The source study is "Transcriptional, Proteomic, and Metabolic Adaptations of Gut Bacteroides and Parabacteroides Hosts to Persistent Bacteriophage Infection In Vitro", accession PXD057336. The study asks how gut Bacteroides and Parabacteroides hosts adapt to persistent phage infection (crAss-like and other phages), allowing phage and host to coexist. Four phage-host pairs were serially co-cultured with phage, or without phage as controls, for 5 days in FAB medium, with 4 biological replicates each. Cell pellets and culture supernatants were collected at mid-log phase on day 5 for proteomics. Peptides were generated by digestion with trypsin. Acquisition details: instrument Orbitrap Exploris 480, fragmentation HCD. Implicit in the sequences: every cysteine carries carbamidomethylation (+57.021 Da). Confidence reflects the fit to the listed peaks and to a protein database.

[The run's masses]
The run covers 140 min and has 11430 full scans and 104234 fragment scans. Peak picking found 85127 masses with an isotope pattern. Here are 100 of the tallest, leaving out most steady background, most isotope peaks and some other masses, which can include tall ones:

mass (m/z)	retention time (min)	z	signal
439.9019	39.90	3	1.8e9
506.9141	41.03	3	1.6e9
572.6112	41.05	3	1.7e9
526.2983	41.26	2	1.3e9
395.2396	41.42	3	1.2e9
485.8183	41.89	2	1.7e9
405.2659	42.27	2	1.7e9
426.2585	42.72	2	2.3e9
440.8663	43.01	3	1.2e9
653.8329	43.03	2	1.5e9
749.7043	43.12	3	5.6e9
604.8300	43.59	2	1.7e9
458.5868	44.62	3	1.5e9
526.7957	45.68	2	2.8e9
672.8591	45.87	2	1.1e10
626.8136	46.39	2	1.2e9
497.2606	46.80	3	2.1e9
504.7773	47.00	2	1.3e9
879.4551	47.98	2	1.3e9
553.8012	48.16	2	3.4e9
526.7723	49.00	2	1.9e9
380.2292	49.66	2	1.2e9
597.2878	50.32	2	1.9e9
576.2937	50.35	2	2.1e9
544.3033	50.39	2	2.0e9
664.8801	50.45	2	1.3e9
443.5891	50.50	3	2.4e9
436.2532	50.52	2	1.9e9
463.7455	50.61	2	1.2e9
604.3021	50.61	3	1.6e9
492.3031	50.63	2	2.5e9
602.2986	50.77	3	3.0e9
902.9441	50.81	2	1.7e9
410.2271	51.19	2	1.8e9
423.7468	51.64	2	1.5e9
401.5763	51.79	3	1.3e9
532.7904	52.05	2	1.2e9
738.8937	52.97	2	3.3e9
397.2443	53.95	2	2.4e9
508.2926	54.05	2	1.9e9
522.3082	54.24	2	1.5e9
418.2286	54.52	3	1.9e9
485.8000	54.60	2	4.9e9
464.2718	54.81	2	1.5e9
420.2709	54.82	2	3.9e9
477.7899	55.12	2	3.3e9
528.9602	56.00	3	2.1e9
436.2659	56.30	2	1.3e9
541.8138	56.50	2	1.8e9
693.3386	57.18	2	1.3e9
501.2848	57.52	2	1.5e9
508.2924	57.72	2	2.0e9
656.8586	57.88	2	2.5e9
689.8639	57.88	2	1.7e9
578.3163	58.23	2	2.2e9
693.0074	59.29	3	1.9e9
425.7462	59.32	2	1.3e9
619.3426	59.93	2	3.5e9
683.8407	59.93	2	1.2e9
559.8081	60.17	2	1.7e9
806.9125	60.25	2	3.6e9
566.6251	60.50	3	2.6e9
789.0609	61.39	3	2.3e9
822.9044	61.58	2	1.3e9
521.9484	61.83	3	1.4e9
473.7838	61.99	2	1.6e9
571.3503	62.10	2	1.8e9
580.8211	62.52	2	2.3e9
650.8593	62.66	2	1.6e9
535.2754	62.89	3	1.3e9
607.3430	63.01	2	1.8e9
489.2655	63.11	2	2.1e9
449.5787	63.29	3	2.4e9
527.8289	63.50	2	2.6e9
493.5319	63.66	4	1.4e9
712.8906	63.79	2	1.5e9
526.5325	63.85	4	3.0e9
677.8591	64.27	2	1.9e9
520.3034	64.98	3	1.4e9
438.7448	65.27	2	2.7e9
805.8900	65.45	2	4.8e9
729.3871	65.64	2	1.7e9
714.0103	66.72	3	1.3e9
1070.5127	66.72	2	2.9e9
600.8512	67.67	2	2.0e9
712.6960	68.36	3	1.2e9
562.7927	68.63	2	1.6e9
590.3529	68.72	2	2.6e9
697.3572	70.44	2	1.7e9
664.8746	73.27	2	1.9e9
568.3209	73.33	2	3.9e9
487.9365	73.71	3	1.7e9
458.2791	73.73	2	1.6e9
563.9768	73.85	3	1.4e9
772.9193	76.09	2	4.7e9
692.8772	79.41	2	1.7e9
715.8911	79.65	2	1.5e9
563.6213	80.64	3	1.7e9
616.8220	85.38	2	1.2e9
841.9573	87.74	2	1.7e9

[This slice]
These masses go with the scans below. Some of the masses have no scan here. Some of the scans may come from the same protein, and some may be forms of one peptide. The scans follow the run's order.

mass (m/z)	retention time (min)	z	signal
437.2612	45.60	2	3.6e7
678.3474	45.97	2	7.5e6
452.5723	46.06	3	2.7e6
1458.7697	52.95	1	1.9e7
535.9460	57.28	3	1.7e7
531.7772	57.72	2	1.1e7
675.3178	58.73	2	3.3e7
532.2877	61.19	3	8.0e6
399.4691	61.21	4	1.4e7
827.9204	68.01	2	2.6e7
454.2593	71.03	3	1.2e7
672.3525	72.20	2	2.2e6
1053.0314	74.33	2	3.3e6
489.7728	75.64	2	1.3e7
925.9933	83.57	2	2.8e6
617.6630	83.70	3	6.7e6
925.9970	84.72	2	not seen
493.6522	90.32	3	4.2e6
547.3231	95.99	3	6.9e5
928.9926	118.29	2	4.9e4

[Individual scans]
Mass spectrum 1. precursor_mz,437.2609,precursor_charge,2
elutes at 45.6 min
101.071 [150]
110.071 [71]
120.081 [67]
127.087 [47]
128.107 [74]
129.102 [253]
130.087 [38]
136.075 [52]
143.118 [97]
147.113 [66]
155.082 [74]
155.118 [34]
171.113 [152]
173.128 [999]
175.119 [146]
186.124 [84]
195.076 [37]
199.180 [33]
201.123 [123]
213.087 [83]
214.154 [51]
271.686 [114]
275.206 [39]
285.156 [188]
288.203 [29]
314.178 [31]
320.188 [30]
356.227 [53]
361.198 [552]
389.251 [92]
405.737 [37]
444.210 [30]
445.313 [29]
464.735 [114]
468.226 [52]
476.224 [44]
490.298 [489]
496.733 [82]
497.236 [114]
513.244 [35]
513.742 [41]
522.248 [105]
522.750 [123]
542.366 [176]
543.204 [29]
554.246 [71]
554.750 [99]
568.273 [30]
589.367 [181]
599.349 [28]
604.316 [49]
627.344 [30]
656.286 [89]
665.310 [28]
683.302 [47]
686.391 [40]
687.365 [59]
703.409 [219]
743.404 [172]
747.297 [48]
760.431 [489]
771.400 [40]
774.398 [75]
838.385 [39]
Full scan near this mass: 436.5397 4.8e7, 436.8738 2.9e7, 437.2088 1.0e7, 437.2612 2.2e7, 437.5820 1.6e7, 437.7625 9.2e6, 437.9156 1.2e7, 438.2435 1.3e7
Annotated peaks: 175.119 -> y1, 288.203 -> y2, 389.251 -> y3, 490.298 -> y4, 589.367 -> y5, 703.409 -> y6, 760.431 -> y7, 171.113 -> b2, 285.156 -> b3, 743.404 -> y7-NH3, 143.118 -> a2
Leading candidate: LGNVTTLR - high, 99%

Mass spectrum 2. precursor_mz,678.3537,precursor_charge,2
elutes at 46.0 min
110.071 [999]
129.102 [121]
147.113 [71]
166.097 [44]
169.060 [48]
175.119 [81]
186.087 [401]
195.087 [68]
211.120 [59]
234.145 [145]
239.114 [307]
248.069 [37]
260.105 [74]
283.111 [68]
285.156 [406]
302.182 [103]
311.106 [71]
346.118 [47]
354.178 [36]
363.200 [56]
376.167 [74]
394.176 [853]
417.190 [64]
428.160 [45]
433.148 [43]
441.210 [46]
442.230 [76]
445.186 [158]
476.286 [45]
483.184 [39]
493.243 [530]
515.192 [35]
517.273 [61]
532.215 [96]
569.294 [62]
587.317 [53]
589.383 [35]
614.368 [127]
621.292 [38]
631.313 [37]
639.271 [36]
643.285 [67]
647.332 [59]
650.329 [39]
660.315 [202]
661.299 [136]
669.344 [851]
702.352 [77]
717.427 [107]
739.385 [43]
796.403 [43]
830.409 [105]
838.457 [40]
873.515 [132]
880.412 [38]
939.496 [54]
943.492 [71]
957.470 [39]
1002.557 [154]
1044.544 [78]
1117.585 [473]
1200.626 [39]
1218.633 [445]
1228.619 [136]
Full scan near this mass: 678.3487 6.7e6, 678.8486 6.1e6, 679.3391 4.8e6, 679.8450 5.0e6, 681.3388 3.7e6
Annotated peaks: 175.119 -> y1, 363.200 -> y3, 476.286 -> y4, 717.427 -> y6, 873.515 -> y8, 1002.557 -> y9, 1117.585 -> y10, 1218.633 -> y11, 239.114 -> b2, 483.184 -> b4, 639.271 -> b6, 880.412 -> b8, 1200.626 -> y11-H2O, 211.120 -> a2, 669.344 -> precursor-H2O 2+, 285.156 -> int GVQ, 110.071 -> Imm-H
Leading candidate: HTDEGVQIISTR - fairly high, 90%

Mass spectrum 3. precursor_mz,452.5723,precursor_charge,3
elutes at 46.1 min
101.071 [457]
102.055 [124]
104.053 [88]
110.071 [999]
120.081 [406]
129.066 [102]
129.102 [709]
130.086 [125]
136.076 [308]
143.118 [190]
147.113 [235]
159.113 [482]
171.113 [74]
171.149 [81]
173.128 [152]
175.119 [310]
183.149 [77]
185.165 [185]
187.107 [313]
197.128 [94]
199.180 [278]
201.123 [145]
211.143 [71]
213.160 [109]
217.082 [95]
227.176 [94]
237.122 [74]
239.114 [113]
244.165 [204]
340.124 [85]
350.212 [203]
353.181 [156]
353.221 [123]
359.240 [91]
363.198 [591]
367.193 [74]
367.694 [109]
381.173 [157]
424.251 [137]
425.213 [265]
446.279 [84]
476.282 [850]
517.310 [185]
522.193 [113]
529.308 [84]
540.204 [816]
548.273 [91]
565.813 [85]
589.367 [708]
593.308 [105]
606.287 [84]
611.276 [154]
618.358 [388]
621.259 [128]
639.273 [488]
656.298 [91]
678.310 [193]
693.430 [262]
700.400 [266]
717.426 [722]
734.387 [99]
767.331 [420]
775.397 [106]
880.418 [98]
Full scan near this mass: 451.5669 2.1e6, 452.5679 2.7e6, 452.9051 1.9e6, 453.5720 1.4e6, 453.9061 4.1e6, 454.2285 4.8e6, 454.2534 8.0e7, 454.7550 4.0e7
The same neutral mass as scan 2, in a different charge state and at about the same time. The peaks in common include that scan's b2, b6, b8, y1, y3, y4 and y6.
Annotated peaks: 175.119 -> y1, 363.198 -> y3, 476.282 -> y4, 589.367 -> y5, 717.426 -> y6, 239.114 -> b2, 540.204 -> b5, 639.273 -> b6, 767.331 -> b7, 880.418 -> b8, 700.400 -> y6-NH3, 350.212 -> y6-H2O 2+, 522.193 -> b5-H2O, 621.259 -> b6-H2O, 611.276 -> a6, 173.128 -> int IS-CO, 199.180 -> int II-CO, 201.123 -> int IS, 217.082 -> int TD, 227.176 -> int II, 101.071 -> Imm-Q, 102.055 -> Imm-E, 110.071 -> Imm-H
Leading candidate: HTDEGVQIISTR - fairly high, 90%

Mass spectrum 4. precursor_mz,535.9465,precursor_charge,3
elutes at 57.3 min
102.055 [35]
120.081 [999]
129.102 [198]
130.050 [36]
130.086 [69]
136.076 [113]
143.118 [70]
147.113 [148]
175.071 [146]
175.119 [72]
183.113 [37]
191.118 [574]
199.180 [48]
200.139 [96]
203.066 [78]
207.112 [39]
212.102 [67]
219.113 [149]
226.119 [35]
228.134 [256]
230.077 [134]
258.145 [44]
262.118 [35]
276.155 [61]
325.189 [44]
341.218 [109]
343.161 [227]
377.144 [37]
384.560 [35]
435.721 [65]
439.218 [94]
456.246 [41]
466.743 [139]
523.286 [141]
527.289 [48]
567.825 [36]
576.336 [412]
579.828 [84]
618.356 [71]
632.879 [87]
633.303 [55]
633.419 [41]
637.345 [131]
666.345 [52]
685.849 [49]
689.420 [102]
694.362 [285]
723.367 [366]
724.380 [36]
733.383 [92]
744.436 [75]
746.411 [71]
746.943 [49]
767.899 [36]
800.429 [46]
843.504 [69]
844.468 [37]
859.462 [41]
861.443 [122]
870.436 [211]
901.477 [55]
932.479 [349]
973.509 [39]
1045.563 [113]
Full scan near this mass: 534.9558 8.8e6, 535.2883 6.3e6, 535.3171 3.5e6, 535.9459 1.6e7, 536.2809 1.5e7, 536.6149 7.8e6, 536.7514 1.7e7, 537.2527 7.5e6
Annotated peaks: 147.113 -> y1, 276.155 -> y2, 618.356 -> y5, 733.383 -> y6, 861.443 -> y7, 932.479 -> y8, 466.743 -> y8 2+, 1045.563 -> y9, 523.286 -> y9 2+, 579.828 -> y10 2+, 637.345 -> y11 2+, 694.362 -> y12 2+, 767.899 -> y13 2+, 219.113 -> b2, 129.102 -> y1-H2O, 130.086 -> y1-NH3, 258.145 -> y2-H2O, 685.849 -> y12-NH3 2+, 191.118 -> a2, 230.077 -> int ND, 262.118 -> int FN, 343.161 -> int NDL, 377.144 -> int FND, 456.246 -> int NDLI, 102.055 -> Imm-E, 120.081 -> Imm-F
Leading candidate: AFNDLIAQDSRVEK - high, 99%
Likely also present: DSFGNIYEK (2+, m/z 536.75): 203.066 -> b2, 439.218 -> y3, 666.345 -> y5, 723.367 -> y6, 870.436 -> y7

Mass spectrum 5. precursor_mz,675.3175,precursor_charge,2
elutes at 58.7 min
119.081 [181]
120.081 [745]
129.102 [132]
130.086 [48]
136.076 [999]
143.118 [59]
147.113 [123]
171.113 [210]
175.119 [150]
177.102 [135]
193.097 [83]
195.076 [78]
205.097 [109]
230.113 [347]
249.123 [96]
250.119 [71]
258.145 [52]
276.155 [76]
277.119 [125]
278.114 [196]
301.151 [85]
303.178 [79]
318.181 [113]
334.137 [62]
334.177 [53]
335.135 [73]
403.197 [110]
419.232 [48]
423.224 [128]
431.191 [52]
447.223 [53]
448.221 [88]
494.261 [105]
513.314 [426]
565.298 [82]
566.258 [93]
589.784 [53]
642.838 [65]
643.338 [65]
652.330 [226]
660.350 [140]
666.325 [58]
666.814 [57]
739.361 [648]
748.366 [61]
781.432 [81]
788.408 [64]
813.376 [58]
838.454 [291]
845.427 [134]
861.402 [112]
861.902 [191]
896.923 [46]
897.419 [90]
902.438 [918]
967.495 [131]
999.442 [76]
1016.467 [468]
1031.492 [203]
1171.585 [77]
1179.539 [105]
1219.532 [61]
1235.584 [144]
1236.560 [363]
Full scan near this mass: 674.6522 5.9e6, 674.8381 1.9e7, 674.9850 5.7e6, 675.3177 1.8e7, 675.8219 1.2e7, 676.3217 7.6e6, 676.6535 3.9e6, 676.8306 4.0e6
Annotated peaks: 147.113 -> y1, 276.155 -> y2, 423.224 -> y3, 494.261 -> y4, 565.298 -> y5, 652.330 -> y6, 739.361 -> y7, 1016.467 -> y9, 1179.539 -> y10, 1236.560 -> y11, 171.113 -> b2, 334.177 -> b3, 448.221 -> b4, 129.102 -> y1-H2O, 130.086 -> y1-NH3, 258.145 -> y2-H2O, 999.442 -> y9-NH3, 1219.532 -> y11-NH3, 431.191 -> b4-NH3, 143.118 -> a2, 666.814 -> precursor-NH3 2+, 230.113 -> int SAA, 249.123 -> int FE-CO, 250.119 -> int YN-CO, 277.119 -> int FE, 278.114 -> int YN, 335.135 -> int GYN, 120.081 -> Imm-F, 136.076 -> Imm-Y
Leading candidate: LGYNYSSAAFEK - fairly high, 90%
Likely also present: IGFEGGQM[+15.9949]PIQR (2+, m/z 674.84): 175.119 -> y1, 303.178 -> y2, 318.181 -> b3, 447.223 -> b4, 513.314 -> y4, 660.350 -> y5, 788.408 -> y6, 845.427 -> y7, 1031.492 -> y9, 1235.584 -> y11

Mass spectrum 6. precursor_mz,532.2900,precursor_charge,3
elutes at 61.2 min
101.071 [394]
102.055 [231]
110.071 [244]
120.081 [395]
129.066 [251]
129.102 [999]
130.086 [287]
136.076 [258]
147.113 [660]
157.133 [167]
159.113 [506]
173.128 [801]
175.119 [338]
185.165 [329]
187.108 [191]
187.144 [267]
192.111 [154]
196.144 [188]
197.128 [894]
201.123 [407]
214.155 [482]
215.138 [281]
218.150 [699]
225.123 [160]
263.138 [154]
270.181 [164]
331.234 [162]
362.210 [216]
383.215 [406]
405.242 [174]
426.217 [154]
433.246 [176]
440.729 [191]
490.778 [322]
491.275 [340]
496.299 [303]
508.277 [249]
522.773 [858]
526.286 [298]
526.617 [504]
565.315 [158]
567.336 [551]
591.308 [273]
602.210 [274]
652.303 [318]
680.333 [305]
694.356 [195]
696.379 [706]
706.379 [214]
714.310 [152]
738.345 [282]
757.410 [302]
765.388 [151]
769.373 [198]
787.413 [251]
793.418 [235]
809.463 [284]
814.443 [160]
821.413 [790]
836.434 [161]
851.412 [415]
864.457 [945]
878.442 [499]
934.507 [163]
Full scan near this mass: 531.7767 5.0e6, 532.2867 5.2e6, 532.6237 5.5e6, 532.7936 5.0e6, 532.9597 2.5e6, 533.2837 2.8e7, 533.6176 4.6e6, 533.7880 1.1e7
Annotated peaks: 175.119 -> y1, 383.215 -> y3, 192.111 -> y3 2+, 496.299 -> y4, 567.336 -> y5, 696.379 -> y6, 809.463 -> y7, 769.373 -> b7-NH3, 101.071 -> a1, 526.286 -> precursor-H2O 3+, 526.617 -> precursor-NH3 3+, 102.055 -> Imm-E, 110.071 -> Imm-H
Leading candidate: QDDKLSVLEAIHAR - fairly high, 90%

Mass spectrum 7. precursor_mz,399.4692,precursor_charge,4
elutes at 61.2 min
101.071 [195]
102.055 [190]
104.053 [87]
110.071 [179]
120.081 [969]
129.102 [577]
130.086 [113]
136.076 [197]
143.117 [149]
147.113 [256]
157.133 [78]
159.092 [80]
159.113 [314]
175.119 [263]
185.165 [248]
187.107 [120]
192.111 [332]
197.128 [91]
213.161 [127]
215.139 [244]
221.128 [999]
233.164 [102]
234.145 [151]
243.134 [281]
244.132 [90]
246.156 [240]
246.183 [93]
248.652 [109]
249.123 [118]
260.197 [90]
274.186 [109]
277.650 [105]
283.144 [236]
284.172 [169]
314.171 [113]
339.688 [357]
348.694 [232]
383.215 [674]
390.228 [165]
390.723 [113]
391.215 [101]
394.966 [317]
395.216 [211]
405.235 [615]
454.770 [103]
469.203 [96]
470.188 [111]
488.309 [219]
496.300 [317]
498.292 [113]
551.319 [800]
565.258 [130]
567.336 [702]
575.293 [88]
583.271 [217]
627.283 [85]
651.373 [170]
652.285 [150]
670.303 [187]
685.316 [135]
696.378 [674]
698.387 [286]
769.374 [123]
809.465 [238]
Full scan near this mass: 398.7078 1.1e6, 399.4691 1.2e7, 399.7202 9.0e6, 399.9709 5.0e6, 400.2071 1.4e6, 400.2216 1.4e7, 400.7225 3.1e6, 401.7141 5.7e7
Same neutral mass as scan 6, in a different charge state and at about the same time. The peaks in common include that scan's y1, y3, y3 2+, y4, y5, y6 and y7.
Annotated peaks: 175.119 -> y1, 246.156 -> y2, 383.215 -> y3, 192.111 -> y3 2+, 496.300 -> y4, 248.652 -> y4 2+, 567.336 -> y5, 284.172 -> y5 2+, 696.378 -> y6, 348.694 -> y6 2+, 809.465 -> y7, 405.235 -> y7 2+, 454.770 -> y8 2+, 339.688 -> y6-H2O 2+, 469.203 -> b4-H2O, 470.188 -> b4-NH3, 583.271 -> b5-NH3, 670.303 -> b6-NH3, 769.374 -> b7-NH3, 101.071 -> a1, 394.966 -> precursor-H2O 4+, 395.216 -> precursor-NH3 4+, 159.113 -> int SV-CO, 185.165 -> int VL-CO, 187.107 -> int SV, 213.161 -> int VL, 215.139 -> int LE-CO, 243.134 -> int LE, 314.171 -> int LEA, 102.055 -> Imm-E, 110.071 -> Imm-H
Leading candidate: QDDKLSVLEAIHAR - high, 99%

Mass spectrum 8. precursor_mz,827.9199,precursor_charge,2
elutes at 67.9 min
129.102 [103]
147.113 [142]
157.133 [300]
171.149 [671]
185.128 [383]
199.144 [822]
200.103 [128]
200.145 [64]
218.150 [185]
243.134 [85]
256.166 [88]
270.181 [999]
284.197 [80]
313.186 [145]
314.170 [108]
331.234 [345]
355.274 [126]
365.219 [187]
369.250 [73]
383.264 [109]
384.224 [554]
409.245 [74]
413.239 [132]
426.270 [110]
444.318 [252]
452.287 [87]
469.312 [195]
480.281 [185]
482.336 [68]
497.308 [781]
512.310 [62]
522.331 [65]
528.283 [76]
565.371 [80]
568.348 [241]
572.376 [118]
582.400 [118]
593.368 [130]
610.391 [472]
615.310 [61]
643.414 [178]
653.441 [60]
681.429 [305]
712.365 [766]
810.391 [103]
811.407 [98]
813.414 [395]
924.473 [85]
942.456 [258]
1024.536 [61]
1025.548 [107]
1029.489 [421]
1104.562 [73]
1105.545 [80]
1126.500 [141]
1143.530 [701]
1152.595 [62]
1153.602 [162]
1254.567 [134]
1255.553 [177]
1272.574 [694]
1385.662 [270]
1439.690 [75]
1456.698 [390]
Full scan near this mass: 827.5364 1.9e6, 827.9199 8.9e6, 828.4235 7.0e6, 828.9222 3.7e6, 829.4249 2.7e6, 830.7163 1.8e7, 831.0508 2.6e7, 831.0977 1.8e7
Annotated peaks: 147.113 -> y1, 218.150 -> y2, 365.219 -> y3, 528.283 -> y4, 615.310 -> y5, 712.365 -> y6, 813.414 -> y7, 942.456 -> y8, 1029.489 -> y9, 1143.530 -> y10, 1272.574 -> y11, 1385.662 -> y12, 1456.698 -> y13, 199.144 -> b2, 270.181 -> b3, 383.264 -> b4, 512.310 -> b5, 129.102 -> y1-H2O, 1126.500 -> y10-NH3, 1254.567 -> y11-H2O, 1255.553 -> y11-NH3, 171.149 -> a2, 157.133 -> int AL-CO, 185.128 -> int AL, 243.134 -> int LE, 284.197 -> int VAL, 314.170 -> int ALE, 413.239 -> int VALE, 200.145 -> b2 iso1
Leading candidate: VVALENSETPSYFAK - high, 99%

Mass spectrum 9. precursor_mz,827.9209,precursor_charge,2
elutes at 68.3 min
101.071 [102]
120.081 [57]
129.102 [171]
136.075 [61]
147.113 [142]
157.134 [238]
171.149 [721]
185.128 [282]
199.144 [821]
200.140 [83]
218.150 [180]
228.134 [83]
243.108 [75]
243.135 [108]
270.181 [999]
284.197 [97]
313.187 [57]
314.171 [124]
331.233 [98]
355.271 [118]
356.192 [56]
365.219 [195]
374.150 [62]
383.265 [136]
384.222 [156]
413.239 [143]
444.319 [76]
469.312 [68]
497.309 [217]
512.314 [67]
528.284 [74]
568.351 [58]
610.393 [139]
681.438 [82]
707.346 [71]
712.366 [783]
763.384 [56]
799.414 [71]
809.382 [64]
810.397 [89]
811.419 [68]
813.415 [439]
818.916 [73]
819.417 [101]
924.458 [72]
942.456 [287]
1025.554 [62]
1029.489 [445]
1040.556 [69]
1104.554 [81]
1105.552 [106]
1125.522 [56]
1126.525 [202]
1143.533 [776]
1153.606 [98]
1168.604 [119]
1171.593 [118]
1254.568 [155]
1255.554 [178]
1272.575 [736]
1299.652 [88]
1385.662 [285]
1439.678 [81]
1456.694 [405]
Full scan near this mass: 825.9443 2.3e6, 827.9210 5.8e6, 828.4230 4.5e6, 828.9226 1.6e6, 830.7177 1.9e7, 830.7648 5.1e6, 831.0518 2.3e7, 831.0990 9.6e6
The same precursor as scan 8 and at about the same time. Recurring here: that scan's y6, y7, y8, y9, y10, y11, y12 and y13.
Annotated peaks: 147.113 -> y1, 218.150 -> y2, 365.219 -> y3, 528.284 -> y4, 712.366 -> y6, 813.415 -> y7, 942.456 -> y8, 1029.489 -> y9, 1143.533 -> y10, 1272.575 -> y11, 1385.662 -> y12, 1456.694 -> y13, 199.144 -> b2, 270.181 -> b3, 383.265 -> b4, 129.102 -> y1-H2O, 200.140 -> y2-H2O, 1125.522 -> y10-H2O, 1254.568 -> y11-H2O, 1255.554 -> y11-NH3, 1439.678 -> y13-NH3, 171.149 -> a2, 355.271 -> a4, 818.916 -> precursor-H2O 2+, 157.134 -> int AL-CO, 185.128 -> int AL, 243.135 -> int LE, 284.197 -> int VAL, 314.171 -> int ALE, 413.239 -> int VALE, 120.081 -> Imm-F, 136.075 -> Imm-Y, 819.417 -> precursor-H2O 2+ iso1
Leading candidate: VVALENSETPSYFAK - high, 99%

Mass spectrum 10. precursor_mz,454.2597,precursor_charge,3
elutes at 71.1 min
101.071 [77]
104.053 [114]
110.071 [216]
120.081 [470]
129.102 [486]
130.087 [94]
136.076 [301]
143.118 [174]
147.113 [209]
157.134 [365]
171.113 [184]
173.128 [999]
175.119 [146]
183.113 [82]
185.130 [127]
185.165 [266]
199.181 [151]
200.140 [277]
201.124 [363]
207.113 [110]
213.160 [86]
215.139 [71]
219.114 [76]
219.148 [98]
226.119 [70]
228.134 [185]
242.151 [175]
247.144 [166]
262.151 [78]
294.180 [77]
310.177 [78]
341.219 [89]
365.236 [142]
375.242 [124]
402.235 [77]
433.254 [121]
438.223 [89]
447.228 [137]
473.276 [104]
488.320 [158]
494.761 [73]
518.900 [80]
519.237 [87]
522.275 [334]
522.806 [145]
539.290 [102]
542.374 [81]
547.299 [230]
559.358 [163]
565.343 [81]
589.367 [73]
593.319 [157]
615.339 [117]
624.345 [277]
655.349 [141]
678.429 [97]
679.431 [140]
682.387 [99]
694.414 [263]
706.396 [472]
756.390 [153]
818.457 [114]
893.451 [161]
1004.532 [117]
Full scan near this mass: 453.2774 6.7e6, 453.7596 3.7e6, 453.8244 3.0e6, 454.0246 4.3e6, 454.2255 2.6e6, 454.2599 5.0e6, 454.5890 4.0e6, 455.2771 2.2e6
Annotated peaks: 147.113 -> y1, 310.177 -> y2, 655.349 -> y5, 756.390 -> y6, 893.451 -> y7, 447.228 -> y7 2+, 539.290 -> y9 2+, 624.345 -> y11 2+, 171.113 -> b2, 402.235 -> b8 2+, 129.102 -> y1-H2O, 130.087 -> y1-NH3, 438.223 -> y7-H2O 2+, 494.761 -> y8-H2O 2+, 615.339 -> y11-H2O 2+, 143.118 -> a2, 242.151 -> int GLA, 110.071 -> Imm-H, 120.081 -> Imm-F, 136.076 -> Imm-Y
Leading candidate: LGLAIHTPTFYK - high, 99%

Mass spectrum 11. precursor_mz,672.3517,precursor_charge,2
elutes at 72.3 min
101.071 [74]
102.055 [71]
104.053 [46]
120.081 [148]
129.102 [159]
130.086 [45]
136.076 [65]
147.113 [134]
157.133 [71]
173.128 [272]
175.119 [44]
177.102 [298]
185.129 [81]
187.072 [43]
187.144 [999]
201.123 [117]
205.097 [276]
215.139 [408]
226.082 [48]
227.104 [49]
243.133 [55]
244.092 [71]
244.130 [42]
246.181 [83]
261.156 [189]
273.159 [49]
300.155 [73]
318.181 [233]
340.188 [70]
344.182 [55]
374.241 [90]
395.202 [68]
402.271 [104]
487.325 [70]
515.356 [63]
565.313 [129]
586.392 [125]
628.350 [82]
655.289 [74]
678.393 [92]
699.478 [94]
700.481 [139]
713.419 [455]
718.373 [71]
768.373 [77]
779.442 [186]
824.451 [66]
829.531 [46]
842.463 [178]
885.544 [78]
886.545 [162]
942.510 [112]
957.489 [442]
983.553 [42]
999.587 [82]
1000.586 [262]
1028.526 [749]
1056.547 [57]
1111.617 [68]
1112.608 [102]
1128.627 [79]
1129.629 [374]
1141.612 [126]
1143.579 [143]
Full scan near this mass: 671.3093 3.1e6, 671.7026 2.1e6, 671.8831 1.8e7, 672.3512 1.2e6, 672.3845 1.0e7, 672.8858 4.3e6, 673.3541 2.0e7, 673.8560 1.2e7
Annotated peaks: 175.119 -> y1, 395.202 -> y3, 565.313 -> y5, 678.393 -> y6, 779.442 -> y7, 942.510 -> y8, 1056.547 -> y9, 1143.579 -> y10, 201.123 -> b2, 173.128 -> a2, 136.076 -> Imm-Y
Leading candidate: SLSNYTLGIGYR - fairly high, 90%
Likely also present: TLENGEIALGVVK (2+, m/z 671.88): 147.113 -> y1, 215.139 -> b2, 246.181 -> y2, 344.182 -> b3, 402.271 -> y4, 515.356 -> y5, 586.392 -> y6, 699.478 -> y7, 885.544 -> y9, 999.587 -> y10, 1128.627 -> y11

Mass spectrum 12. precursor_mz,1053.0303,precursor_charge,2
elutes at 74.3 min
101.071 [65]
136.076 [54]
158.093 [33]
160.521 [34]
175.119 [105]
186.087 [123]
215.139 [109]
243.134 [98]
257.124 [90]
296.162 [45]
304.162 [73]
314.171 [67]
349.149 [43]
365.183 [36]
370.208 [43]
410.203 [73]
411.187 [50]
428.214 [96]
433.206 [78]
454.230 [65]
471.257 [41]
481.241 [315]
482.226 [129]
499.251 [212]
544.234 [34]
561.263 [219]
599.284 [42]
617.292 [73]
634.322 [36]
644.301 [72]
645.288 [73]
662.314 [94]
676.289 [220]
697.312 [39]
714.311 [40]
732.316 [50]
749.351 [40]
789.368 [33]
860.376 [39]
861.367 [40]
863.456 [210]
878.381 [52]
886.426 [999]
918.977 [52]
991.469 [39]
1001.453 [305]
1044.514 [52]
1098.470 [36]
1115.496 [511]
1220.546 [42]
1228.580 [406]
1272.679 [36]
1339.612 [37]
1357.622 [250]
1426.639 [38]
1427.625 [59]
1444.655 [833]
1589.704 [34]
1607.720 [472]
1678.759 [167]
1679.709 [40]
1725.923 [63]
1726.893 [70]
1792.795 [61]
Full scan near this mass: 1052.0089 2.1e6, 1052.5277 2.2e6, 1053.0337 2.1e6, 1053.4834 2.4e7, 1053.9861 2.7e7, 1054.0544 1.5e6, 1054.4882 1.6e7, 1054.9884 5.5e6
Annotated peaks: nothing assigned
Leading candidate: unknown

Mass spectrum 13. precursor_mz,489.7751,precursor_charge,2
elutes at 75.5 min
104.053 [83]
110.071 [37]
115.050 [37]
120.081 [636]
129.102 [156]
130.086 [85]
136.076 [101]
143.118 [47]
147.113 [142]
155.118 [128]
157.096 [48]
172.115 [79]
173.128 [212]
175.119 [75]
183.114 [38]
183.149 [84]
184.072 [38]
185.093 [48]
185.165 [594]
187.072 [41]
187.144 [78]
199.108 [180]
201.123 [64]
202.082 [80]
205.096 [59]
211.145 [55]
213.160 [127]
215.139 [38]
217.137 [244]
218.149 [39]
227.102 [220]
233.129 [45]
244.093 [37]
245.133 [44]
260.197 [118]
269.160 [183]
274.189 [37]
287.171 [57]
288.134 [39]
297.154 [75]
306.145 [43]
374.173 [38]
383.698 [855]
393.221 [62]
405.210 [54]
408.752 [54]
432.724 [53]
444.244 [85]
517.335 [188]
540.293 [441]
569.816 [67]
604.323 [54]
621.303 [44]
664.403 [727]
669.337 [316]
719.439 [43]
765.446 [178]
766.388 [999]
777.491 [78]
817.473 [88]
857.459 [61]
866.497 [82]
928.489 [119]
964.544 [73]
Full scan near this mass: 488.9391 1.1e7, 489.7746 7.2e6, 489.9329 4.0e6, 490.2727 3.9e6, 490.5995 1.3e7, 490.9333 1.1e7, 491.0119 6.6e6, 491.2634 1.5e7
Annotated peaks: 175.119 -> y1, 393.221 -> y3, 540.293 -> y4, 669.337 -> y5, 766.388 -> y6, 383.698 -> y6 2+, 213.160 -> b2, 185.165 -> a2, 183.149 -> int IP-CO, 199.108 -> int PE-CO, 211.145 -> int IP, 227.102 -> int PE, 374.173 -> int PEF, 120.081 -> Imm-F
Leading candidate: VIPEFAFR - high, 99%
Likely also present: GGSIFSAVLK (2+, m/z 489.79): 115.050 -> b2, 147.113 -> y1, 202.082 -> b3, 260.197 -> y2, 517.335 -> y5, 664.403 -> y6, 777.491 -> y7

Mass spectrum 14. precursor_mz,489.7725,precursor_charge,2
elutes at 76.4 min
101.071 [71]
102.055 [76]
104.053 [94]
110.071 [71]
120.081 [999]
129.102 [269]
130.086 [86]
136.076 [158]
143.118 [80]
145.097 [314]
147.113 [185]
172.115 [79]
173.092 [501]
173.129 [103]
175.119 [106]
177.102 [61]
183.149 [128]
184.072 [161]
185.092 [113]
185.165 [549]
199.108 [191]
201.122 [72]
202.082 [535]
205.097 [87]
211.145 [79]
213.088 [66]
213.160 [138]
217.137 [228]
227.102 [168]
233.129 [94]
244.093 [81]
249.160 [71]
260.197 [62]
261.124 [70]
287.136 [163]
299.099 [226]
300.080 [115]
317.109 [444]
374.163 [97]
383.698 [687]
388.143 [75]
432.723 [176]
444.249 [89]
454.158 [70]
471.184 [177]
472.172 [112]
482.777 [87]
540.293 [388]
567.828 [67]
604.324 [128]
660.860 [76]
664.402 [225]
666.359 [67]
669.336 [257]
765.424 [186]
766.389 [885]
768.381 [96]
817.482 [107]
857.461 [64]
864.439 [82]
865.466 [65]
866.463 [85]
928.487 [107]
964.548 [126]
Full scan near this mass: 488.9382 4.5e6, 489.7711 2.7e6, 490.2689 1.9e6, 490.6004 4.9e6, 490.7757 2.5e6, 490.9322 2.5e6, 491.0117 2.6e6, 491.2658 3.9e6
Same precursor as scan 13. The peaks in common include that scan's b2, y1, y4, y5, y6 and y6 2+.
Annotated peaks: 175.119 -> y1, 540.293 -> y4, 669.336 -> y5, 766.389 -> y6, 383.698 -> y6 2+, 213.160 -> b2, 185.165 -> a2, 102.055 -> Imm-E, 120.081 -> Imm-F
Leading candidate: VIPEFAFR - fairly high, 95%

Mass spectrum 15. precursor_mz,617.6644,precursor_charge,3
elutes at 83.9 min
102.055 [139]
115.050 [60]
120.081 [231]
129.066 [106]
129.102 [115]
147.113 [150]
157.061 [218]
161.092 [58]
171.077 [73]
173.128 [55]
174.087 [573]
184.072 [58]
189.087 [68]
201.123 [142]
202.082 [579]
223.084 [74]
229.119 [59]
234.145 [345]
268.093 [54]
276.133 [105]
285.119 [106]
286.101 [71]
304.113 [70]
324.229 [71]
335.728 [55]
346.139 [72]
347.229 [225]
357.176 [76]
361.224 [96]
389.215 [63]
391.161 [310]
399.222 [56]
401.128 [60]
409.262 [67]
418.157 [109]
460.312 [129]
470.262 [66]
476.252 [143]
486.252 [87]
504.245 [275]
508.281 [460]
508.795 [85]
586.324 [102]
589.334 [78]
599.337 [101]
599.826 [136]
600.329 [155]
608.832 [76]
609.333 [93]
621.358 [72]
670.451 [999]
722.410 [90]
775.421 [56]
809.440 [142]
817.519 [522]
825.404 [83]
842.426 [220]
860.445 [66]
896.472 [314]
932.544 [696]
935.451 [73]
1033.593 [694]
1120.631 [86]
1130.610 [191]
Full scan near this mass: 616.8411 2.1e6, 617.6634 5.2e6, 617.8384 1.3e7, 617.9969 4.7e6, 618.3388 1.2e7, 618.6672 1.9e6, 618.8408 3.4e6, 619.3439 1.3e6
Annotated peaks: 147.113 -> y1, 508.281 -> y4, 621.358 -> y5, 722.410 -> y6, 809.440 -> y7, 896.472 -> y8, 486.252 -> b4, 599.337 -> b5, 842.426 -> b7, 129.102 -> y1-H2O, 825.404 -> b7-NH3, 102.055 -> Imm-E
Leading candidate: DKEILNELSSTLPYTK - high, 99%
Likely also present: NSTDFPLLLSK (2+, m/z 617.84): 202.082 -> b2, 234.145 -> y2, 347.229 -> y3, 418.157 -> b4, 460.312 -> y4, 670.451 -> y6, 817.519 -> y7, 932.544 -> y8, 1033.593 -> y9, 1120.631 -> y10

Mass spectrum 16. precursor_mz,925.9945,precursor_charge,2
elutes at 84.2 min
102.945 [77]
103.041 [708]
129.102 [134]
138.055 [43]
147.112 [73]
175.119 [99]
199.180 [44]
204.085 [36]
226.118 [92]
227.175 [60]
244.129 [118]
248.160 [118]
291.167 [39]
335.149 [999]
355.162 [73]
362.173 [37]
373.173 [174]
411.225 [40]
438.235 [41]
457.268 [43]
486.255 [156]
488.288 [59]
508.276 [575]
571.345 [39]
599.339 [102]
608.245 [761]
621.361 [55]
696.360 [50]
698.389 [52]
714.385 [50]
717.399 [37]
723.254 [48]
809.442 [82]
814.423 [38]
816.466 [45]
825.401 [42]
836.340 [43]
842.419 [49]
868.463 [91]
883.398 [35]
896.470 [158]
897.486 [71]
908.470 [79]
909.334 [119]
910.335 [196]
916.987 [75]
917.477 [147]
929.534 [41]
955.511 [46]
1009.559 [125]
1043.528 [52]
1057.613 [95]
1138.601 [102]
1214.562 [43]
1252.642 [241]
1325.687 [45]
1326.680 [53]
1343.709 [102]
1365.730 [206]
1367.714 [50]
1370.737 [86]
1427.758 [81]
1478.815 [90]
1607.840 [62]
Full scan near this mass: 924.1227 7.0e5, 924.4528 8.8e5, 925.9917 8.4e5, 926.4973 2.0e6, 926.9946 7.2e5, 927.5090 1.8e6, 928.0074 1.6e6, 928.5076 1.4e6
The same neutral mass as scan 15, in a different charge state and at about the same time. Recurring here: scan 15's b4, b5, b7, y1, y4, y5, y7 and y8.
Annotated peaks: 147.112 -> y1, 248.160 -> y2, 411.225 -> y3, 508.276 -> y4, 621.361 -> y5, 809.442 -> y7, 896.470 -> y8, 1009.559 -> y9, 1138.601 -> y10, 1252.642 -> y11, 1365.730 -> y12, 1478.815 -> y13, 1607.840 -> y14, 868.463 -> y15 2+, 244.129 -> b2, 373.173 -> b3, 486.255 -> b4, 599.339 -> b5, 842.419 -> b7, 955.511 -> b8, 1343.709 -> b12, 129.102 -> y1-H2O, 226.118 -> b2-H2O, 355.162 -> b3-H2O, 696.360 -> b6-NH3, 825.401 -> b7-NH3, 1325.687 -> b12-H2O, 1326.680 -> b12-NH3, 571.345 -> a5, 916.987 -> precursor-H2O 2+, 917.477 -> precursor-NH3 2+, 199.180 -> int IL-CO, 227.175 -> int IL, 362.173 -> int PYT
Leading candidate: DKEILNELSSTLPYTK - high, 99%

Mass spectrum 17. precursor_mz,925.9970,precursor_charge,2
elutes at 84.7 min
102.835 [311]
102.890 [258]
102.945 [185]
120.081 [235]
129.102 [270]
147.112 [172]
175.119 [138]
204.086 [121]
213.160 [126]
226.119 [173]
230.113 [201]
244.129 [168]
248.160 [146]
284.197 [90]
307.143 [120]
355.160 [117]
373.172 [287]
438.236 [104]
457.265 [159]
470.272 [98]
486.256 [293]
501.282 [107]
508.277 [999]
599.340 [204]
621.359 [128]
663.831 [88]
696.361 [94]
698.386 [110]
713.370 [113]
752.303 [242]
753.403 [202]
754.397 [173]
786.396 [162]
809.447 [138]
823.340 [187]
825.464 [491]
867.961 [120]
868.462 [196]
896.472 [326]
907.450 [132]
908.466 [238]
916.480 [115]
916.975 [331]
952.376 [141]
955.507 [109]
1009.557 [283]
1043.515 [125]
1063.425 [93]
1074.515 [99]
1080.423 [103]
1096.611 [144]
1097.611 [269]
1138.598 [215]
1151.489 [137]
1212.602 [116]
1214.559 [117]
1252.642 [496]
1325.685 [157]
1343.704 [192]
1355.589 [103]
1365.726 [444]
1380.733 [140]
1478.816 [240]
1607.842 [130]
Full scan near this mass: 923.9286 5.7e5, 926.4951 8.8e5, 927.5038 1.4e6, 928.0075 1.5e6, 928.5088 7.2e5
The same precursor as scan 16 and at about the same time. Recurring here: scan 16's y7, y8, y9, y10, y11, y12, y13 and y14.
Annotated peaks: 147.112 -> y1, 248.160 -> y2, 508.277 -> y4, 621.359 -> y5, 809.447 -> y7, 896.472 -> y8, 1009.557 -> y9, 1138.598 -> y10, 1252.642 -> y11, 1365.726 -> y12, 1478.816 -> y13, 1607.842 -> y14, 244.129 -> b2, 373.172 -> b3, 486.256 -> b4, 599.340 -> b5, 955.507 -> b8, 1343.704 -> b12, 129.102 -> y1-H2O, 226.119 -> b2-H2O, 355.160 -> b3-H2O, 696.361 -> b6-NH3, 1212.602 -> b11-H2O, 1325.685 -> b12-H2O
Leading candidate: DKEILNELSSTLPYTK - fairly high, 90%
Likely also present: LVAYTPGCGSVSEVGFAQEAGCDLCK (3+, m/z 925.75): 213.160 -> b2, 284.197 -> b3, 307.143 -> y2, 752.303 -> y6, 823.340 -> y7, 1151.489 -> y10

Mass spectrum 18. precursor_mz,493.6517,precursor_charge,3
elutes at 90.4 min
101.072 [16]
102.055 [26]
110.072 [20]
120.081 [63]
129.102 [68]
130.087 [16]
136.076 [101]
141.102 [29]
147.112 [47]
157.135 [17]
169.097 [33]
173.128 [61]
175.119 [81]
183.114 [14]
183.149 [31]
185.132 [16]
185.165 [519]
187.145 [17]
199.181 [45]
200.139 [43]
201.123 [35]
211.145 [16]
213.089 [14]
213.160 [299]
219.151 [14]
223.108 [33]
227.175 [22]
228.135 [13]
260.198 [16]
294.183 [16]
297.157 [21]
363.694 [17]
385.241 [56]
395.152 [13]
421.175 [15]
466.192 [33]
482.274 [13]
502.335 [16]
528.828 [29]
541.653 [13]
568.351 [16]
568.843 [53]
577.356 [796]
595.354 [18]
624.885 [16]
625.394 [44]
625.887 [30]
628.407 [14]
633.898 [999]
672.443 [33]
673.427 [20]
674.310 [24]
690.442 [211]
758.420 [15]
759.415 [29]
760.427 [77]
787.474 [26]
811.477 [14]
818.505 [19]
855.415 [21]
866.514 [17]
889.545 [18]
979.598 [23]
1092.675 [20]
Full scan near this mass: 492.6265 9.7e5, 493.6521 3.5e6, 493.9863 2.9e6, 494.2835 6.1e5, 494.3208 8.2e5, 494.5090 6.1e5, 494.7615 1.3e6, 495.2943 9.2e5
Annotated peaks: 175.119 -> y1, 502.335 -> y4, 672.443 -> y6, 787.474 -> y7, 528.828 -> y9 2+, 577.356 -> y10 2+, 385.241 -> y10 3+, 633.898 -> y11 2+, 690.442 -> y12 2+, 213.160 -> b2, 568.351 -> y10-H2O 2+, 568.843 -> y10-NH3 2+, 185.165 -> a2, 183.149 -> int LP-CO, 199.181 -> int IL-CO, 211.145 -> int LP, 227.175 -> int IL, 482.274 -> int PLRD
Leading candidate: VILPLRDGLTIIR - high, 99%

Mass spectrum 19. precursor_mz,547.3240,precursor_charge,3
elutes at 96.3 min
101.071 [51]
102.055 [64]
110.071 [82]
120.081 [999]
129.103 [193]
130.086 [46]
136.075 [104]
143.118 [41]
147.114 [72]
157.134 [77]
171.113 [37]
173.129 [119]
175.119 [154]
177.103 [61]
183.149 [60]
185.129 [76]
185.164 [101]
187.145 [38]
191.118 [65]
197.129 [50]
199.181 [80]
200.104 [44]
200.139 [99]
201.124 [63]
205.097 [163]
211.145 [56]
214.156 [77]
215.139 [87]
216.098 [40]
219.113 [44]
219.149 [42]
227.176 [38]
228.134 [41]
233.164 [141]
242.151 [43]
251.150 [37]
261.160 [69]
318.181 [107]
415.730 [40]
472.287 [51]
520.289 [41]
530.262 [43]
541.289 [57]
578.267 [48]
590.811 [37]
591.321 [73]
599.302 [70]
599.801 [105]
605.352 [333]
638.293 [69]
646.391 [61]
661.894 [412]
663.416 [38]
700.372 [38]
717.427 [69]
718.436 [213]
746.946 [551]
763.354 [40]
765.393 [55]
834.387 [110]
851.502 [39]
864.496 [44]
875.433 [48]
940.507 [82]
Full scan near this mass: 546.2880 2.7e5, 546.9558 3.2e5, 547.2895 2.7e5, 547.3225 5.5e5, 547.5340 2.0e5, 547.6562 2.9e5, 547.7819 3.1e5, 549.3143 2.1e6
Annotated peaks: 175.119 -> y1, 472.287 -> y4, 940.507 -> y8, 605.352 -> y10 2+, 661.894 -> y11 2+, 718.436 -> y12 2+, 746.946 -> y13 2+, 205.097 -> b2, 318.181 -> b3, 228.134 -> y4-NH3 2+, 177.103 -> a2, 143.118 -> int GL-CO, 171.113 -> int GL, 183.149 -> int PL-CO, 199.181 -> int LI-CO, 211.145 -> int PL, 227.176 -> int LI, 102.055 -> Imm-E, 120.081 -> Imm-F
Leading candidate: FGLILRPLEESPLR - high, 99%

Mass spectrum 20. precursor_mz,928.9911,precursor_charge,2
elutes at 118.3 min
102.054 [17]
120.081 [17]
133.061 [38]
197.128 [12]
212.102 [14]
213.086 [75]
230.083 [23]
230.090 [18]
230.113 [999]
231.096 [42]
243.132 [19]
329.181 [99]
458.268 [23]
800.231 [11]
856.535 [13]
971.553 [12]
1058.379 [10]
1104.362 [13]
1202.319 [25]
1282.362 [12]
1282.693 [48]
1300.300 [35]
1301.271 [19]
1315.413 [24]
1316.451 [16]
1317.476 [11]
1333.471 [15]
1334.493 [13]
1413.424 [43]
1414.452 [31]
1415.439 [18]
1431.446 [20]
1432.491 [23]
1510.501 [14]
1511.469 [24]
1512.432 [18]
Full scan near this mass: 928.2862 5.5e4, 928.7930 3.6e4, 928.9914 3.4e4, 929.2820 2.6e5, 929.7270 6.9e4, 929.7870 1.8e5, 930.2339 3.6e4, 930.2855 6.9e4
Annotated peaks: nothing assigned
Leading candidate: none found

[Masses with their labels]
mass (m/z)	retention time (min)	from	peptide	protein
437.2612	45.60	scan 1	LGNVTTLR	Outer membrane protein transport protein (OMPP1/FadL/TodX) (A0A6N2SRF9)
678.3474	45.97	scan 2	HTDEGVQIISTR	FMN-binding protein (A0AB37MCP0)
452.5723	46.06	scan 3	HTDEGVQIISTR	FMN-binding protein (A0AB37MCP0)
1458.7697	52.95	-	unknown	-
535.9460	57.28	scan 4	AFNDLIAQDSRVEK	O-methyltransferase/MSMEI_4947 (A0A6N2R122)
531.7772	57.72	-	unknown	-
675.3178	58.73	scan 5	LGYNYSSAAFEK	Outer membrane protein transport protein (OMPP1/FadL/TodX) (A0A6N2SRF9)
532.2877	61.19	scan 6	QDDKLSVLEAIHAR	FMN-binding protein (A0AB37MCP0)
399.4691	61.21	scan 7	QDDKLSVLEAIHAR	FMN-binding protein (A0AB37MCP0)
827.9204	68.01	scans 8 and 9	VVALENSETPSYFAK	FMN-binding protein (A0AB37MCP0)
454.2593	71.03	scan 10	LGLAIHTPTFYK	Outer membrane protein transport protein (OMPP1/FadL/TodX) (A0A6N2SRF9)
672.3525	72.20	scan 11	SLSNYTLGIGYR	Outer membrane protein transport protein (OMPP1/FadL/TodX) (A0A6N2SRF9)
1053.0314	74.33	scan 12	unknown	-
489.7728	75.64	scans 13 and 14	VIPEFAFR	Outer membrane protein transport protein (OMPP1/FadL/TodX) (A0A6N2SRF9)
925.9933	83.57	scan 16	DKEILNELSSTLPYTK	FMN-binding protein (A0AB37MCP0)
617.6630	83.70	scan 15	DKEILNELSSTLPYTK	FMN-binding protein (A0AB37MCP0)
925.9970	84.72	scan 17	DKEILNELSSTLPYTK	FMN-binding protein (A0AB37MCP0)
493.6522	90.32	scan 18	VILPLRDGLTIIR	O-methyltransferase/MSMEI_4947 (A0A6N2R122)
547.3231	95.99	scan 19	FGLILRPLEESPLR	Outer membrane protein transport protein (OMPP1/FadL/TodX) (A0A6N2SRF9)
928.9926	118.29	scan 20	unknown	-

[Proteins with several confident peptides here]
- Scans 1, 5, 10, 11, 13, 14 and 19: 6 peptides of Outer membrane protein transport protein (OMPP1/FadL/TodX) (BILFYP9_01216, A0A6N2SRF9, Bacteroides intestinalis). These scans cover residues 112-119, 286-311, 425-444 and 466-477 of its 531 residues.
- Scans 2, 3, 6, 7, 8, 9, 15, 16 and 17: 4 peptides of FMN-binding protein (DWZ32_08655, A0AB37MCP0, Bacteroides intestinalis). These scans cover residues 53-64, 91-105, 234-247 and 289-304 of its 413 residues.
- Scans 4 and 18: 2 peptides of O-methyltransferase/MSMEI_4947 (BILFYP9_00359, A0A6N2R122, Bacteroides intestinalis). These scans cover residues 181-207 of its 209 residues.